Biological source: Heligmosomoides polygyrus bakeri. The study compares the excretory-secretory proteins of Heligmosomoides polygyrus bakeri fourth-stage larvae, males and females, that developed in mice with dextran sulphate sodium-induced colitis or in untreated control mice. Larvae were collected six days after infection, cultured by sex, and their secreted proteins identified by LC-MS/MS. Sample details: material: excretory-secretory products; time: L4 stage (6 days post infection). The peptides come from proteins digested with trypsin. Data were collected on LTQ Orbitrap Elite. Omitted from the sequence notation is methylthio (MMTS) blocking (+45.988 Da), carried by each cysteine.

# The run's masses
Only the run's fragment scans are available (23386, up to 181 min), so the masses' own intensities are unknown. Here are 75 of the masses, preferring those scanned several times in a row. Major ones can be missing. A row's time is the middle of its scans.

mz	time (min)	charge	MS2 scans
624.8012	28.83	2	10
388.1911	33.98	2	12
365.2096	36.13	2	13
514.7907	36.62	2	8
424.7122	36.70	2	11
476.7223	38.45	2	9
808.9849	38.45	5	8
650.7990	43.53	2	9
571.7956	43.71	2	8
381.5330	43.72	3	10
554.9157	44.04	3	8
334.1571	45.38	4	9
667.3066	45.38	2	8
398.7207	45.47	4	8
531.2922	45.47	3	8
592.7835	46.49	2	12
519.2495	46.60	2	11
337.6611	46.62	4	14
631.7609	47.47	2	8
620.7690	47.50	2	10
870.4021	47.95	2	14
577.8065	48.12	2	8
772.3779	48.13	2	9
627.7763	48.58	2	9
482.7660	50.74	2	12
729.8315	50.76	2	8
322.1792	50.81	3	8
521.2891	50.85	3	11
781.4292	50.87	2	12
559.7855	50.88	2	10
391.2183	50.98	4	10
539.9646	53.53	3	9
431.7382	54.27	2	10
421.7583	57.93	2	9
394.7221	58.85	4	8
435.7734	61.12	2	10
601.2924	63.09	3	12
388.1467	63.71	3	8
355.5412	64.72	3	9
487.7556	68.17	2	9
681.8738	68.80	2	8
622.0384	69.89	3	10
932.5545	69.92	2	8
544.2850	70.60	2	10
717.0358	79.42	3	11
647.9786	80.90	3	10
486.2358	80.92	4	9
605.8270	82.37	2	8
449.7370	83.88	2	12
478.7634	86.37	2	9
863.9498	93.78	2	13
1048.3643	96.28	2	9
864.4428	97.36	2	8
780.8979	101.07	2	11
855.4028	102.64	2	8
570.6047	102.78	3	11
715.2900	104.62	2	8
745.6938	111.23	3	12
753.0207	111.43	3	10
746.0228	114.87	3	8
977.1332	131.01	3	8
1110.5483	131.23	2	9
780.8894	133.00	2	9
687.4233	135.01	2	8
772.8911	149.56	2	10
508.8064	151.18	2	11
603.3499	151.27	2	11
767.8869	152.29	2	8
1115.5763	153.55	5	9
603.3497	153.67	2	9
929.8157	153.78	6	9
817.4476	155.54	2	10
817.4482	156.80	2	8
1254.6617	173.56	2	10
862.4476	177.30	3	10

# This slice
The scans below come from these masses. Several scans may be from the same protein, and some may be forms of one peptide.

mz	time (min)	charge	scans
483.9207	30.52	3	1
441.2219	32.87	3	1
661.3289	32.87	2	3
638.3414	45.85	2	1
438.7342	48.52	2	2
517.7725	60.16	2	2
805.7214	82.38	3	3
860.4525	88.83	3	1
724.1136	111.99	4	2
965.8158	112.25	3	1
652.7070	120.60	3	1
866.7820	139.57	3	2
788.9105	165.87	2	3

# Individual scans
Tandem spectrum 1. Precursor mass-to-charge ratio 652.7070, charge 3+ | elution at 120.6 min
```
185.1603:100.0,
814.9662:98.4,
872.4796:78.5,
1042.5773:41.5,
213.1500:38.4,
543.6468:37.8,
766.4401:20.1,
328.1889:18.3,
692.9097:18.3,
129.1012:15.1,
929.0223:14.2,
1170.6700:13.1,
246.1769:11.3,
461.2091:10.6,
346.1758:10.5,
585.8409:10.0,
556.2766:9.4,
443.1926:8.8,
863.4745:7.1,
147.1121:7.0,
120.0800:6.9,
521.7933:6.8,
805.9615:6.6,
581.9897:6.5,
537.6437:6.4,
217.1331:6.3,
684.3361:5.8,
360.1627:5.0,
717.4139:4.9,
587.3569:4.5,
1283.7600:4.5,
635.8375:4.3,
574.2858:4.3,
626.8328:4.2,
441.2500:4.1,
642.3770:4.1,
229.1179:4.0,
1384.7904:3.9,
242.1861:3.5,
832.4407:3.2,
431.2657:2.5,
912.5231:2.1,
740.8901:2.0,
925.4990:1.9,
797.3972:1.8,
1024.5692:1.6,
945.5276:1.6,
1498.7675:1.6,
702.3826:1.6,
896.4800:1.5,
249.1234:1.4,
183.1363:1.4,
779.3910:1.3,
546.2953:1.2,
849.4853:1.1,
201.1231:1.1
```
Fragment ions: 814.97 (y14++), 872.48 (y15++), 1042.58 (y9), 543.65 (y14+++), 766.44 (y13++), 328.19 (b3), 692.91 (y12++), 129.10 (y1-H2O), 929.02 (y16++), 1170.67 (y10), 246.18 (y2), 346.18 (PFT internal), 585.84 (y10++), 863.47 (y15-H2O++), 147.11 (y1), 120.08 (imm. F), 521.79 (y9++), 805.96 (y14-H2O++), 581.99 (y15+++), 717.41 (y6), 587.36 (PFTIK internal), 1283.76 (y11), 642.38 (y11++), 229.12 (ID internal), 1384.79 (y12), 242.19 (IK internal), 832.44 (y7), 1024.57 (y9-H2O), 945.53 (y8), 249.12 (FT internal), 201.12 (ID-CO internal)
Peptide candidates:
1. VIDPFTIKPLDQETIVK, almost certain, 99%

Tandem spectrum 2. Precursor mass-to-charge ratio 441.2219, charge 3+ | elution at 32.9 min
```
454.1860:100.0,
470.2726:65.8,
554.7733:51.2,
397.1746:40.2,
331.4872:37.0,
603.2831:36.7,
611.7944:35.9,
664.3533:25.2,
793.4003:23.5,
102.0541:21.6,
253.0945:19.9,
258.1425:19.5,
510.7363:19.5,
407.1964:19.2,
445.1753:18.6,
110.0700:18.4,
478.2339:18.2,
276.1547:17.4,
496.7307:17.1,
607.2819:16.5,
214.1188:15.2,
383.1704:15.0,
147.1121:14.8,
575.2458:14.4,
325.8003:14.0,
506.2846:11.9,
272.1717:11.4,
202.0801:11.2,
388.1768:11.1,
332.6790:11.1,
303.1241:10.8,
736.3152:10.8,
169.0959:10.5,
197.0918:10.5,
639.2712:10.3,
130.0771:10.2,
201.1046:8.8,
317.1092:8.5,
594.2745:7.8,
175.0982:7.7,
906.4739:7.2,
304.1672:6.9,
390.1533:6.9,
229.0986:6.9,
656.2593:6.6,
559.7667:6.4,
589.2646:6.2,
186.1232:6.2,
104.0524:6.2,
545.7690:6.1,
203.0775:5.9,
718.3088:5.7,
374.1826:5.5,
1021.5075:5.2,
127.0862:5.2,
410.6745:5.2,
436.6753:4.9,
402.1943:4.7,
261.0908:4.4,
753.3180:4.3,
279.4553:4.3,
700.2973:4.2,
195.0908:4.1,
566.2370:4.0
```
Fragment ions: 470.27 (y4), 554.77 (y10++), 603.28 (y11-NH3++), 611.79 (y11++), 664.35 (y6), 793.40 (y7), 102.05 (imm. E), 110.07 (imm. H), 214.12 (b2), 272.17 (y2), 332.68 (y6++), 197.09 (b2-NH3), 317.11 (NSD internal), 906.47 (y8), 304.17 (y5++), 186.12 (a2), 545.77 (y10-H2O++), 1021.51 (y9)
Peptide candidates:
1. VNSDIEGHPTPR, almost certain, 99%
Looks chimeric with: DHHHEHNIEEAMEK (4+), giving 147.11 (y1), 253.09 (b2), 276.15 (y2), 390.15 (b3), 407.20 (y3), 478.23 (y4), 736.32 (y6)

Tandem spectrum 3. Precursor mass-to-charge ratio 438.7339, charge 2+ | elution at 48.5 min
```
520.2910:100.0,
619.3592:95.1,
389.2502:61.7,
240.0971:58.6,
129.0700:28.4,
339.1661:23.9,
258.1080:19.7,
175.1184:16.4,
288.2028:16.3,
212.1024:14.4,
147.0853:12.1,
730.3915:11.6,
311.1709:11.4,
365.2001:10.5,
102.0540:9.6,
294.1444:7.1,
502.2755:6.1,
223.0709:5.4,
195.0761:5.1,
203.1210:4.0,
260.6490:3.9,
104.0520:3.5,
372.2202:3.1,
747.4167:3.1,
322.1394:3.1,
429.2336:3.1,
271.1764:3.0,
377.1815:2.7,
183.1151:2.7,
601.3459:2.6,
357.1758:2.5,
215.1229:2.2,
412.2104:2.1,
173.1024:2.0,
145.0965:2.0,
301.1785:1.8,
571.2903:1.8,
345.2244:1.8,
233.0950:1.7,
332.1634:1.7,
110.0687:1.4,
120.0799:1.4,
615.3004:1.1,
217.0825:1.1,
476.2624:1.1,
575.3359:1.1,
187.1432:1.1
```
Fragment ions: 520.29 (y4), 619.36 (y5), 389.25 (y3), 240.10 (b2-H2O), 339.17 (b3-H2O), 258.11 (b2), 175.12 (y1), 288.20 (y2), 730.39 (y6-NH3), 102.05 (a1), 502.28 (y4-H2O), 260.65 (y4++), 104.05 (imm. M), 372.22 (y3-NH3), 747.42 (y6), 271.18 (y2-NH3), 601.35 (y5-H2O), 357.18 (b3), 301.18 (y5-H2O++), 233.10 (MT internal), 332.16 (VMT internal)
Peptide candidates:
1. EQVMTLR, almost certain, 99%

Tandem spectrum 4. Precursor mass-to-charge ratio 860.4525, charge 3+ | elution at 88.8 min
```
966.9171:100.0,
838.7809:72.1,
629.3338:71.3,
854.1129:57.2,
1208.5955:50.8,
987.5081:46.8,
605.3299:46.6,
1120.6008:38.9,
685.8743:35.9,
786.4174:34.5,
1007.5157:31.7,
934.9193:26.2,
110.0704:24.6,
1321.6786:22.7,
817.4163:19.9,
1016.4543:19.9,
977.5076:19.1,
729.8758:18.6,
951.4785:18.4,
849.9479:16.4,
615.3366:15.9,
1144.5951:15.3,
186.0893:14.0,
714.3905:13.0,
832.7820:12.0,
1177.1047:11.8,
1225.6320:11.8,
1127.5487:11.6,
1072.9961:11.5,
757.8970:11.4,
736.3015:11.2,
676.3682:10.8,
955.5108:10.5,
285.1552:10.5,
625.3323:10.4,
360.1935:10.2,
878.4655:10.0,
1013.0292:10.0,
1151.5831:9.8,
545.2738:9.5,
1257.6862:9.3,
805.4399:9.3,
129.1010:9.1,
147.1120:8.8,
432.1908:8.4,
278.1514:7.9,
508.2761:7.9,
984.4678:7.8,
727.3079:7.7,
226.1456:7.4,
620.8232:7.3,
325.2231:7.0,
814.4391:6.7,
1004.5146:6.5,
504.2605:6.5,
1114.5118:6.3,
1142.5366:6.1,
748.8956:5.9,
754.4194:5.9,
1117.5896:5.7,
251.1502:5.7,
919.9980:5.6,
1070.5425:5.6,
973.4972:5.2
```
Fragment ions: 838.78 (prec-CH4SO+++), 629.33 (b12++), 854.11 (prec-H2O+++), 1208.60 (y11), 987.51 (b19++), 605.33 (y5), 1120.60 (b11), 685.87 (b13++), 786.42 (y14++), 1007.52 (b10), 110.07 (imm. H), 1321.68 (y12), 817.42 (y23+++), 977.51 (y18++), 729.88 (y13++), 1144.60 (y11-CH4SO), 714.39 (b14++), 1177.10 (y22++), 1225.63 (y23++), 1127.55 (y21++), 757.90 (b15++), 676.37 (y6), 625.33 (b6), 878.47 (b17++), 1013.03 (y19++), 1151.58 (y10), 1257.69 (y12-CH4SO), 805.44 (b16-H2O++), 129.10 (y1-H2O), 147.11 (y1), 508.28 (y4), 620.82 (b12-NH3++), 325.22 (b3), 814.44 (b16++), 1004.51 (y19-NH3++), 504.26 (b10++), 748.90 (b15-H2O++), 754.42 (y14-CH4SO++), 251.15 (LH internal), 1070.54 (y20++)
Peptide candidates:
1. KPVNDAPAVDLHIGSIQM[Oxidation]APPTYK picked at isotope +1, almost certain, 99%

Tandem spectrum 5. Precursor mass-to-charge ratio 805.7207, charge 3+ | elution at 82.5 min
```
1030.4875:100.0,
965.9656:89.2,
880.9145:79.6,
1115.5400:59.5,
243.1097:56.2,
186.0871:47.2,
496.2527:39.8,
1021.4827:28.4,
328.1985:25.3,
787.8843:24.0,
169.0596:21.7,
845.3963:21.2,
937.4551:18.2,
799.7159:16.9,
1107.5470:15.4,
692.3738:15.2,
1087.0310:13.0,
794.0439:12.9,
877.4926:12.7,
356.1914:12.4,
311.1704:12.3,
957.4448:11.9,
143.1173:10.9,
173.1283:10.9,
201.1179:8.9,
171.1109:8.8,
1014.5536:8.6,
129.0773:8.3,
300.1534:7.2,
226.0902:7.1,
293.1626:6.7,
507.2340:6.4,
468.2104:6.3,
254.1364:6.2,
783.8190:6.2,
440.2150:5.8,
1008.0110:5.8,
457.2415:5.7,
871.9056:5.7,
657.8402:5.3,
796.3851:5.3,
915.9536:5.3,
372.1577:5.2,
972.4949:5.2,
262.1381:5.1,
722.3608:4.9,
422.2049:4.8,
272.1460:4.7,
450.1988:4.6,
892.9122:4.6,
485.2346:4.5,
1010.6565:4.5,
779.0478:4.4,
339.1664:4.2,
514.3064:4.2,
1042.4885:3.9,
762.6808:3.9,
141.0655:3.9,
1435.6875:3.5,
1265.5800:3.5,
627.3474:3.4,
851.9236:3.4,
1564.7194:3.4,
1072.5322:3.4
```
Fragment ions: 1030.49 (y18++), 965.97 (y17++), 880.91 (y15++), 1115.54 (y20++), 243.11 (b3), 186.09 (b2), 496.25 (y4), 1021.48 (y18-H2O++), 328.20 (a4), 787.88 (y13++), 169.06 (b2-NH3), 845.40 (y14++), 937.46 (y16++), 799.72 (prec-H2O+++), 692.37 (y6), 1087.03 (y19++), 877.49 (y8), 356.19 (b4), 957.44 (y17-NH3++), 1014.55 (y9), 300.15 (GIE internal), 468.21 (b5-NH3), 457.24 (a5), 871.91 (y15-H2O++), 657.84 (y11++), 262.14 (y2), 722.36 (y12++), 485.23 (b5), 339.17 (b4-NH3)
Peptide candidates:
1. GQGIEGIADMENWHGKPVPHDK, almost certain, 99%

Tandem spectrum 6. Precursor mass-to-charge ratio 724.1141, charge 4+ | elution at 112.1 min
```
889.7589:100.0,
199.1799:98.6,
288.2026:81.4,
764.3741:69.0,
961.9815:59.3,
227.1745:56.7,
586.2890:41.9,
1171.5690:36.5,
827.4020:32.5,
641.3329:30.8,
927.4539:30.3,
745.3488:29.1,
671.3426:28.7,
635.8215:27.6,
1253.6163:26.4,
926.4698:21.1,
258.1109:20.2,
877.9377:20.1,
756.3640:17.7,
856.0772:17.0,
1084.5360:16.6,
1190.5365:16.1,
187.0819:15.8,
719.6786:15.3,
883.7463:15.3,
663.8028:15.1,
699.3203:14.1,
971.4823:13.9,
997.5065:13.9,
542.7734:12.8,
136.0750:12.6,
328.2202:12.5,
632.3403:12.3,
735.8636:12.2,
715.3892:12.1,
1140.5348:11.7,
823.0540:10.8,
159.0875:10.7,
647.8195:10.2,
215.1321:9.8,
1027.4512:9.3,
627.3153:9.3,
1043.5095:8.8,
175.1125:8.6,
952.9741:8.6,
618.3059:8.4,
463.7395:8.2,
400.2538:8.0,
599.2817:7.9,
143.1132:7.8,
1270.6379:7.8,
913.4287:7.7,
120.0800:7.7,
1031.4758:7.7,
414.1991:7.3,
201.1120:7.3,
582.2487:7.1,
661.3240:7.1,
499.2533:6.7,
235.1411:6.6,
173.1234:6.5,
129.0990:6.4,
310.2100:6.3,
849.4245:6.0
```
Fragment ions: 889.76 (y26+++), 199.18 (a2), 288.20 (y2), 764.37 (y15++), 961.98 (y20++), 227.17 (b2), 586.29 (y11++), 1171.57 (y11), 827.40 (y7), 641.33 (y5), 927.45 (y27+++), 671.34 (y13++), 635.82 (y12++), 1253.62 (b12), 926.47 (y8), 877.94 (y18++), 756.36 (y6), 856.08 (y25+++), 1084.54 (y10), 971.48 (b8), 997.51 (y9), 542.77 (y10++), 136.08 (imm. Y), 328.22 (b3), 735.86 (y14++), 823.05 (y24+++), 627.32 (b12++), 1043.51 (y21++), 952.97 (y20-H2O++), 618.31 (b12-H2O++), 463.74 (y8++), 1270.64 (y12), 414.20 (y7++), 499.25 (y9++), 310.21 (b3-H2O), 849.42 (y17++)
Peptide candidates:
1. ILTVEDHYPAGGIGEAVSSAVADHTDIR, almost certain, 99%

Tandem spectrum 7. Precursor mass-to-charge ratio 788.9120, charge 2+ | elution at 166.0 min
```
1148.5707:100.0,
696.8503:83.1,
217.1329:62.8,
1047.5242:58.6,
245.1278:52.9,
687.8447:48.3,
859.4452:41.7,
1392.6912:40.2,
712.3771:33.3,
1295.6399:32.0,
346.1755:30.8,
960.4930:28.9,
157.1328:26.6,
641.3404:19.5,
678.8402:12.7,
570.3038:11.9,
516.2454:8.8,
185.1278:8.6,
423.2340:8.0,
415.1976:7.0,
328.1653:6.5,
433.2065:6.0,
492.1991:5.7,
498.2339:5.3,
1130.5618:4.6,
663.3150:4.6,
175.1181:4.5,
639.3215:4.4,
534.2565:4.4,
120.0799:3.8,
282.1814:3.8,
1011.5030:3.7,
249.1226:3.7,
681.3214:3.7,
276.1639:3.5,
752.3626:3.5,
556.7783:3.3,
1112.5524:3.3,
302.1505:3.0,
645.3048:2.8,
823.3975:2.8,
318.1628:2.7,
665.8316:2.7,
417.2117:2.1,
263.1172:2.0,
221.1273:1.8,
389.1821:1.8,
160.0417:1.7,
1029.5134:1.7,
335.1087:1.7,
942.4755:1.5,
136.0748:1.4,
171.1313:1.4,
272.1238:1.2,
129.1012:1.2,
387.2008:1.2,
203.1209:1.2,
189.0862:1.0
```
Fragment ions: 1148.57 (y10), 696.85 (y12++), 217.13 (PF-CO internal), 1047.52 (y9), 245.13 (PF internal), 687.84 (y12-H2O++), 859.45 (y7), 1392.69 (y12), 712.38 (y6), 1295.64 (y11), 346.18 (PFT internal), 960.49 (y8), 157.13 (a2), 641.34 (y5), 570.30 (y4), 185.13 (b2), 423.23 (y3), 328.17 (PFT-H2O internal), 433.21 (PFTS internal), 1130.56 (y10-H2O), 175.12 (y1), 639.32 (y11-H2O++), 534.26 (PFTST internal), 120.08 (imm. F), 282.18 (b3), 249.12 (FT internal), 681.32 (PFTSTF internal), 276.16 (y2), 221.13 (FT-CO internal), 1029.51 (y9-H2O), 942.48 (y8-H2O), 189.09 (TS internal)
Peptide candidates:
1. AIPFTSTFAAFFTR, almost certain, 99%

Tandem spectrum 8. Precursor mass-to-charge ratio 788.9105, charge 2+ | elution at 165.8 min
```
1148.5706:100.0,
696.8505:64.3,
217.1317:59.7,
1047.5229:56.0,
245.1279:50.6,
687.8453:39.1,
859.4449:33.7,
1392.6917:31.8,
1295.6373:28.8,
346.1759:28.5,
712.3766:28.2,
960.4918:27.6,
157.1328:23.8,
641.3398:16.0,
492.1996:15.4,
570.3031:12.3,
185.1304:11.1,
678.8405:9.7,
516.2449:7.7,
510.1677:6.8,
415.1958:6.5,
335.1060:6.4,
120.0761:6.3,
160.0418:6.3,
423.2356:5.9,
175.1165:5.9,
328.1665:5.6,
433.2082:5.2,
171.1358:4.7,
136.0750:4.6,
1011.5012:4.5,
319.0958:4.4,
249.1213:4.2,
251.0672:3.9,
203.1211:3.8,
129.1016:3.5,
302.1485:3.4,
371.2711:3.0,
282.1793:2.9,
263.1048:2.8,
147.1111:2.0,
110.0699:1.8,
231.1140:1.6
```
Same precursor as scan 7 and at about the same time. The peaks in common include that scan's y6, y7, y8, y9, y10, y11, y12 and y12++.
Fragment ions: 1148.57 (y10), 696.85 (y12++), 217.13 (PF-CO internal), 1047.52 (y9), 245.13 (PF internal), 687.85 (y12-H2O++), 859.44 (y7), 1392.69 (y12), 1295.64 (y11), 346.18 (PFT internal), 712.38 (y6), 960.49 (y8), 157.13 (a2), 641.34 (y5), 570.30 (y4), 185.13 (b2), 423.24 (y3), 175.12 (y1), 328.17 (PFT-H2O internal), 433.21 (PFTS internal), 249.12 (FT internal), 282.18 (b3), 231.11 (FT-H2O internal)
Peptide candidates:
1. AIPFTSTFAAFFTR, almost certain, 99%

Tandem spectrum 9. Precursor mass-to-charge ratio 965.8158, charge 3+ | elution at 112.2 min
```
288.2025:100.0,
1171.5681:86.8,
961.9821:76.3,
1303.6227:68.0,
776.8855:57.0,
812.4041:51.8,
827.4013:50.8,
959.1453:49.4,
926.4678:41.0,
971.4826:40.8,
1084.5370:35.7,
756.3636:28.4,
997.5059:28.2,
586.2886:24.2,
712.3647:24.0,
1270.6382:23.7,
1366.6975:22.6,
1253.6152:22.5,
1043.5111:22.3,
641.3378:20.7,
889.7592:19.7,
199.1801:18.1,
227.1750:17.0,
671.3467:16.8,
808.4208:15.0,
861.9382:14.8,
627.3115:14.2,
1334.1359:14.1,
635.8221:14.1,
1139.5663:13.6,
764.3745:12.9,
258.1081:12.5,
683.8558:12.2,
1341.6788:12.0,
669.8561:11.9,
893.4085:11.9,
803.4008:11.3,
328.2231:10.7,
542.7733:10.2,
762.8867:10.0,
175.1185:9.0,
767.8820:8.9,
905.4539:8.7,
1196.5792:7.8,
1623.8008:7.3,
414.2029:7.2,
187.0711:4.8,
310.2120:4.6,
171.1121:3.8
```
Fragment ions: 288.20 (y2), 1171.57 (y11), 961.98 (y20++), 1303.62 (b26++), 776.89 (b15++), 812.40 (b16++), 827.40 (y7), 959.15 (prec-H2O+++), 926.47 (y8), 971.48 (b8), 1084.54 (y10), 756.36 (y6), 997.51 (y9), 586.29 (y11++), 712.36 (b14++), 1270.64 (y12), 1366.70 (b13), 1253.62 (b12), 1043.51 (y21++), 641.34 (y5), 889.76 (y26+++), 199.18 (a2), 227.18 (b2), 671.35 (y13++), 808.42 (b7), 861.94 (b17++), 627.31 (b12++), 1334.14 (y26++), 635.82 (y12++), 1139.57 (b10), 764.37 (y15++), 258.11 (GEA internal), 683.86 (b13++), 1341.68 (y13), 803.40 (b16-H2O++), 328.22 (b3), 542.77 (y10++), 175.12 (y1), 767.88 (b15-H2O++), 905.45 (b18++), 1623.80 (b16), 414.20 (y7++), 187.07 (GE internal), 310.21 (b3-H2O), 171.11 (GI internal)
Peptide candidates:
1. ILTVEDHYPAGGIGEAVSSAVADHTDIR picked at isotope +2, almost certain, 99%

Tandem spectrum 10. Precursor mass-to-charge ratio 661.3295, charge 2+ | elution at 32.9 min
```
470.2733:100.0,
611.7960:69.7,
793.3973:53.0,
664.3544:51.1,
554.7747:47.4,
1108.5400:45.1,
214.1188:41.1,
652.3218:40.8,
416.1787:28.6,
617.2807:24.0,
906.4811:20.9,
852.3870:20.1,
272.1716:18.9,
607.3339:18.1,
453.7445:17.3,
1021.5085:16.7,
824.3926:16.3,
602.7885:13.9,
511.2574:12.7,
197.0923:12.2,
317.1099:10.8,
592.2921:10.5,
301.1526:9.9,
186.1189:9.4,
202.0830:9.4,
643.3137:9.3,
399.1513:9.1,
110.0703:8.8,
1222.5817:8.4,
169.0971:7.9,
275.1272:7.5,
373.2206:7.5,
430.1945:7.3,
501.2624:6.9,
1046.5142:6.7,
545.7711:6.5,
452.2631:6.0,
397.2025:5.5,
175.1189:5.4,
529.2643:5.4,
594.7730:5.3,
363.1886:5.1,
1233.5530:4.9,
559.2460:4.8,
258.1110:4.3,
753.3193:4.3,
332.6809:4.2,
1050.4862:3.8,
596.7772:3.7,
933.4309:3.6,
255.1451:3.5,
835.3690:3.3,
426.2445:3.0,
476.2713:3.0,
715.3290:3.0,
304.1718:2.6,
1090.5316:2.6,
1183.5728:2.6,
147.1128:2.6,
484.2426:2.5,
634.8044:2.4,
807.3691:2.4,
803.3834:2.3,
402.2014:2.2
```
The same neutral mass as scan 2, at another charge and at about the same time. The peaks in common include that scan's y4, y6, y6++, y7, y8, y9, y10++ and y11++.
Fragment ions: 470.27 (y4), 611.80 (y11++), 793.40 (y7), 664.35 (y6), 554.77 (y10++), 1108.54 (y10), 214.12 (b2), 652.32 (prec-H2O++), 416.18 (b4), 906.48 (y8), 852.39 (b8), 272.17 (y2), 607.33 (y5), 453.74 (y8++), 1021.51 (y9), 824.39 (a8), 602.79 (y11-H2O++), 511.26 (y9++), 197.09 (b2-NH3), 317.11 (NSD internal), 301.15 (b3), 202.08 (NS internal), 399.15 (b4-NH3), 110.07 (imm. H), 1222.58 (y11), 373.22 (y3), 430.19 (NSDI internal), 545.77 (y10-H2O++), 452.26 (y4-H2O), 397.20 (y7++), 175.12 (y1), 529.26 (b5), 332.68 (y6++), 1050.49 (b10), 255.15 (y2-NH3), 715.33 (b7), 1090.53 (y10-H2O)
Peptide candidates:
1. VNSDIEGHPTPR, almost certain, 99%

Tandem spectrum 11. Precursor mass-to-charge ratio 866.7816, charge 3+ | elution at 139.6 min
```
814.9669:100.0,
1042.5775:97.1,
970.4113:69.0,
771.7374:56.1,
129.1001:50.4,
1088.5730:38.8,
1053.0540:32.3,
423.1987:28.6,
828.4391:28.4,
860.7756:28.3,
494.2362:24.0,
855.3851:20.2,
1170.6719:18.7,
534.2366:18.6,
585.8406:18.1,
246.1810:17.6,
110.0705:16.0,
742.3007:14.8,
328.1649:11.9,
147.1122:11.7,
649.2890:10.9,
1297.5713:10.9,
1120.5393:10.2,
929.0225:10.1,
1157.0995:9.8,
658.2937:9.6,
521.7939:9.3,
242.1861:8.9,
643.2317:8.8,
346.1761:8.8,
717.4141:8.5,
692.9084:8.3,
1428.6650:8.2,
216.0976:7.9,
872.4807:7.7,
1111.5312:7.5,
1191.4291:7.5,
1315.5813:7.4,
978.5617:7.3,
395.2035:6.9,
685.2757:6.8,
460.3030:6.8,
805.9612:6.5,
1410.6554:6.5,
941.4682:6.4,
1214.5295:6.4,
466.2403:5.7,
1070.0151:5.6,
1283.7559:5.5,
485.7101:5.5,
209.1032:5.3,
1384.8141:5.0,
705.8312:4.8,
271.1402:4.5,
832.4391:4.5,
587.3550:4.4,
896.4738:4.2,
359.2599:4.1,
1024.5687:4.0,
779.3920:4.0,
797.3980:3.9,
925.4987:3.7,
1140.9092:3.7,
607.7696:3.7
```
Compared with scan 1, the neutral mass is about 642.22 Da heavier. The peaks in common include that scan's y10, y10++, y11, y12, y12++, y14++, y15++ and y16++. Shifted by that mass: scan 1's b3 to 970.41 (b9 here).
Fragment ions: 814.97 (y14++), 1042.58 (y9), 970.41 (b9), 771.74 (y20+++), 1088.57 (y19++), 1053.05 (y18++), 423.20 (b4), 828.44 (y22+++), 860.78 (prec-H2O+++), 494.24 (b5), 855.39 (b8), 1170.67 (y10), 534.24 (b10++), 585.84 (y10++), 246.18 (y2), 110.07 (imm. H), 742.30 (b7), 328.16 (PFT-H2O internal), 147.11 (y1), 649.29 (b12-H2O++), 1297.57 (b12-H2O), 1120.54 (b20++), 929.02 (y16++), 1157.10 (y20++), 658.29 (b12++), 521.79 (y9++), 242.19 (IK internal), 643.23 (b6), 346.18 (PFT internal), 717.41 (y6), 692.91 (y12++), 1428.67 (b13), 872.48 (y15++), 1111.53 (b20-H2O++), 1315.58 (b12), 978.56 (y17++), 395.20 (a4), 805.96 (y14-H2O++), 1410.66 (b13-H2O), 941.47 (b17++), 1214.53 (b11), 466.24 (a5), 1070.02 (b19++), 1283.76 (y11), 485.71 (b9++), 209.10 (HA internal), 1384.81 (y12), 705.83 (b13-H2O++), 832.44 (y7), 587.36 (PFTIK internal), 1024.57 (y9-H2O), 607.77 (b11++)
Peptide candidates:
1. DGIHACVIDPFTIKPLDQETIVK, almost certain, 99%

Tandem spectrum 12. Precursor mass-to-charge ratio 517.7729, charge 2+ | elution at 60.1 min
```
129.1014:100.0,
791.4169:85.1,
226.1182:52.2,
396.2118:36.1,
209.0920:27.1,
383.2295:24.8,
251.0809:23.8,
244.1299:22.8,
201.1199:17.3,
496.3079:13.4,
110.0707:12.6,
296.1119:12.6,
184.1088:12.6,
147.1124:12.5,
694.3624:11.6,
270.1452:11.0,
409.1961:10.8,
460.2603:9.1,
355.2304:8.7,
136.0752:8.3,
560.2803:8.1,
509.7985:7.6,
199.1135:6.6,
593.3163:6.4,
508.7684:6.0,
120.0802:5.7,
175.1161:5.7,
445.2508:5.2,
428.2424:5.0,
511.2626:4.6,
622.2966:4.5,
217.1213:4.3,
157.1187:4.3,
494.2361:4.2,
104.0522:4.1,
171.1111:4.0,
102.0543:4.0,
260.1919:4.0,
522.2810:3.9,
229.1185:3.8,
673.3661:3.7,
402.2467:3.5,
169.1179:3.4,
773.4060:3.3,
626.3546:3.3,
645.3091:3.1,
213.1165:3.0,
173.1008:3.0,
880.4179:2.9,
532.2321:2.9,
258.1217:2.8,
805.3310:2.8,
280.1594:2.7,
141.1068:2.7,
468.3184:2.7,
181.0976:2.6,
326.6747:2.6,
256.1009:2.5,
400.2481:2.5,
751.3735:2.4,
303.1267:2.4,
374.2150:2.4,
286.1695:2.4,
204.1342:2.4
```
Fragment ions: 129.10 (y1-H2O), 791.42 (y7), 226.12 (b2-H2O), 396.21 (y7++), 383.23 (PTAI internal), 244.13 (b2), 296.11 (y2), 147.11 (y1), 694.36 (y6), 270.15 (PTA internal), 409.20 (y3), 460.26 (y8++), 593.32 (y5), 508.77 (prec-H2O++), 522.28 (y4), 773.41 (y7-H2O), 626.35 (b6), 645.31 (PTAIIC internal)
Peptide candidates:
1. DKPTAIICK, almost certain, 99%

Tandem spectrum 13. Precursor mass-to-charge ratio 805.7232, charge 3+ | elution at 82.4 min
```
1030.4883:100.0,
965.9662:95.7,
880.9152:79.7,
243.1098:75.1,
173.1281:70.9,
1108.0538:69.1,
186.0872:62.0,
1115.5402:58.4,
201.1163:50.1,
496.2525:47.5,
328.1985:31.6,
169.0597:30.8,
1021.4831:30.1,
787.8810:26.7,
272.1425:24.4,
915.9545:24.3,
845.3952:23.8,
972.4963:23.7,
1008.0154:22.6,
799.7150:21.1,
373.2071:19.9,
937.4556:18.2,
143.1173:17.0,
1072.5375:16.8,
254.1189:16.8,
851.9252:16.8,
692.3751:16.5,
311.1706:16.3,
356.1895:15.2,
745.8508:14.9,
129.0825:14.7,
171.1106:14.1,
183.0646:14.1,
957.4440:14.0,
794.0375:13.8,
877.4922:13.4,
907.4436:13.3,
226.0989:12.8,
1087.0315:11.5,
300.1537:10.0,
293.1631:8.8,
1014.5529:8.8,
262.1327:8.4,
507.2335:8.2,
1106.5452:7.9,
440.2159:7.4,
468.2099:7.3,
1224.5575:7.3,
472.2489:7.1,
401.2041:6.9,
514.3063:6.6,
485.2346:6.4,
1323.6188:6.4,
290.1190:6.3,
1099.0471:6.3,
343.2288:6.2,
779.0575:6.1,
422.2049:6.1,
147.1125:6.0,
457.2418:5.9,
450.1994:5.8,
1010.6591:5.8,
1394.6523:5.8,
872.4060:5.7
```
Same precursor as scan 5 and at about the same time. The peaks in common include that scan's y13++, y14++, y15++, y16++, y17++, y18++, y19++ and y20++.
Fragment ions: 1030.49 (y18++), 965.97 (y17++), 880.92 (y15++), 243.11 (b3), 186.09 (b2), 1115.54 (y20++), 496.25 (y4), 328.20 (a4), 169.06 (b2-NH3), 1021.48 (y18-H2O++), 787.88 (y13++), 845.40 (y14++), 799.72 (prec-H2O+++), 937.46 (y16++), 692.38 (y6), 356.19 (b4), 957.44 (y17-NH3++), 877.49 (y8), 1087.03 (y19++), 300.15 (GIE internal), 1014.55 (y9), 1106.55 (y20-H2O++), 468.21 (b5-NH3), 485.23 (b5), 147.11 (y1), 457.24 (a5), 872.41 (y15-NH3++)
Peptide candidates:
1. GQGIEGIADMENWHGKPVPHDK, almost certain, 99%

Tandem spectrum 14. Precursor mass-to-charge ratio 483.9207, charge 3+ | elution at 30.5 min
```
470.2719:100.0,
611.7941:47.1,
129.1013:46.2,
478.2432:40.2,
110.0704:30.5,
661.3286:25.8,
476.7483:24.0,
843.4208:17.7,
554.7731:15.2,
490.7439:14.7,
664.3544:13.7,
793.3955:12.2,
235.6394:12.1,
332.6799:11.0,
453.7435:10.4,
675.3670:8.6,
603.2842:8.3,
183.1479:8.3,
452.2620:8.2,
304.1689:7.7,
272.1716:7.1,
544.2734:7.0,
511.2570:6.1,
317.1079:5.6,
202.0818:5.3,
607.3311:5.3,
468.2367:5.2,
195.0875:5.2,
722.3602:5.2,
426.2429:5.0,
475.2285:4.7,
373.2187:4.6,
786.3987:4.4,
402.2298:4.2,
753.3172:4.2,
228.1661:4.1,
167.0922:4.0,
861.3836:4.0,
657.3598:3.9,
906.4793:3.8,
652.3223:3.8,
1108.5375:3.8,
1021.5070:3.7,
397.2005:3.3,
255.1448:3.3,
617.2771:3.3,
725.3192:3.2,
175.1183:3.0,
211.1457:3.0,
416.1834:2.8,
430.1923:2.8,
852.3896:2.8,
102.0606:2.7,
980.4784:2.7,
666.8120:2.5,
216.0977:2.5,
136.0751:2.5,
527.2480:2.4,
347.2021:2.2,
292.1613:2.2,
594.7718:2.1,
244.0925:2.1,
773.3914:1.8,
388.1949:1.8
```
Compared with scan 10, this peptide measures about 128.10 Da heavier. The peaks in common include that scan's y7++, y8, y8++, y9, y9++, y10, y10++ and y11++. Shifted by that mass: scan 10's b4 to 544.27 (b5 here), b5 to 657.36 (b6 here), b7 to 843.42 (b8 here), b8 to 980.48 (b9 here).
Fragment ions: 470.27 (y4), 611.79 (y11++), 478.24 (prec-NH3+++), 110.07 (imm. H), 661.33 (y12++), 843.42 (b8), 554.77 (y10++), 490.74 (b9++), 664.35 (y6), 793.40 (y7), 235.64 (y4++), 332.68 (y6++), 453.74 (y8++), 603.28 (y11-NH3++), 452.26 (y4-H2O), 304.17 (y5++), 272.17 (y2), 544.27 (b5), 511.26 (y9++), 317.11 (NSD internal), 202.08 (NS internal), 607.33 (y5), 195.09 (GH internal), 373.22 (y3), 786.40 (b7), 167.09 (GH-CO internal), 657.36 (b6), 906.48 (y8), 652.32 (y12-H2O++), 1108.54 (y10), 1021.51 (y9), 397.20 (y7++), 255.14 (y2-NH3), 175.12 (y1), 211.15 (b2-NH3), 430.19 (NSDI internal), 980.48 (b9), 527.25 (b5-NH3), 388.19 (y7-H2O++)
Peptide candidates:
1. KVNSDIEGHPTPR, almost certain, 99%

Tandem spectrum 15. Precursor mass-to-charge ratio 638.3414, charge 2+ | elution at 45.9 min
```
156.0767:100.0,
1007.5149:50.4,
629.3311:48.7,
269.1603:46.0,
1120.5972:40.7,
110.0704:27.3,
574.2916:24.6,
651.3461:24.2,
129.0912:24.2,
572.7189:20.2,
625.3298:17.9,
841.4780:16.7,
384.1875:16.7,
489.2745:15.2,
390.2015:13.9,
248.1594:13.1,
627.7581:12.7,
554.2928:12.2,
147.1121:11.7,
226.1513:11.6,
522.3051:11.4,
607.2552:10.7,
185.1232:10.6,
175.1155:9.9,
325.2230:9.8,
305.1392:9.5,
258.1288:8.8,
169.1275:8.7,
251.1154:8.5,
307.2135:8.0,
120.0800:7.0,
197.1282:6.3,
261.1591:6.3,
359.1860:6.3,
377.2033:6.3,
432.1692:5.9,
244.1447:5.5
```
Fragment ions: 156.08 (y1), 1007.51 (b10), 629.33 (prec-H2O++), 269.16 (y2), 1120.60 (b11), 110.07 (imm. H), 574.29 (y11++), 651.35 (y6), 625.33 (b6), 384.19 (y3), 554.29 (b5), 325.22 (b3), 307.21 (b3-H2O), 197.13 (PV internal)
Peptide candidates:
1. KPVNDAPAVDLH, highly likely, 90%

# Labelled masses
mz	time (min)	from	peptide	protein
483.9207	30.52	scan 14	KVNSDIEGHPTPR	transketolase (A0A183GND1)
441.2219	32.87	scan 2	VNSDIEGHPTPR	transketolase (A0A183GND1)
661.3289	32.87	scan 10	VNSDIEGHPTPR	transketolase (A0A183GND1)
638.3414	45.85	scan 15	KPVNDAPAVDLH	transketolase (A0A183GND1)
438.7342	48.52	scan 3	EQVMTLR	transketolase (A0A183GND1)
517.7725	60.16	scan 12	DKPTAIICK	transketolase (A0A183GND1)
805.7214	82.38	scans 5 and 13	GQGIEGIADMENWHGKPVPHDK	transketolase (A0A183GND1)
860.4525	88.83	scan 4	KPVNDAPAVDLHIGSIQM[Oxidation]APPTYK picked at isotope +1	transketolase (A0A183GND1)
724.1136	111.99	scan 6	ILTVEDHYPAGGIGEAVSSAVADHTDIR	transketolase (A0A183GND1)
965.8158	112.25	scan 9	ILTVEDHYPAGGIGEAVSSAVADHTDIR picked at isotope +2	transketolase (A0A183GND1)
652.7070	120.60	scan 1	VIDPFTIKPLDQETIVK	transketolase (A0A183GND1)
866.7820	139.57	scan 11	DGIHACVIDPFTIKPLDQETIVK	transketolase (A0A183GND1)
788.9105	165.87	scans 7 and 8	AIPFTSTFAAFFTR	transketolase (A0A183GND1)

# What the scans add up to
- Scans 1, 2, 3, 4, 5, 6, 7, 8, 9, 10, 11, 12, 13, 14 and 15: 11 peptides of transketolase (HPBE_LOCUS24200, A0A183GND1). These scans cover residues 75-94, 216-224, 228-249, 269-292, 364-377, 494-516 and 525-552 of its 588 residues.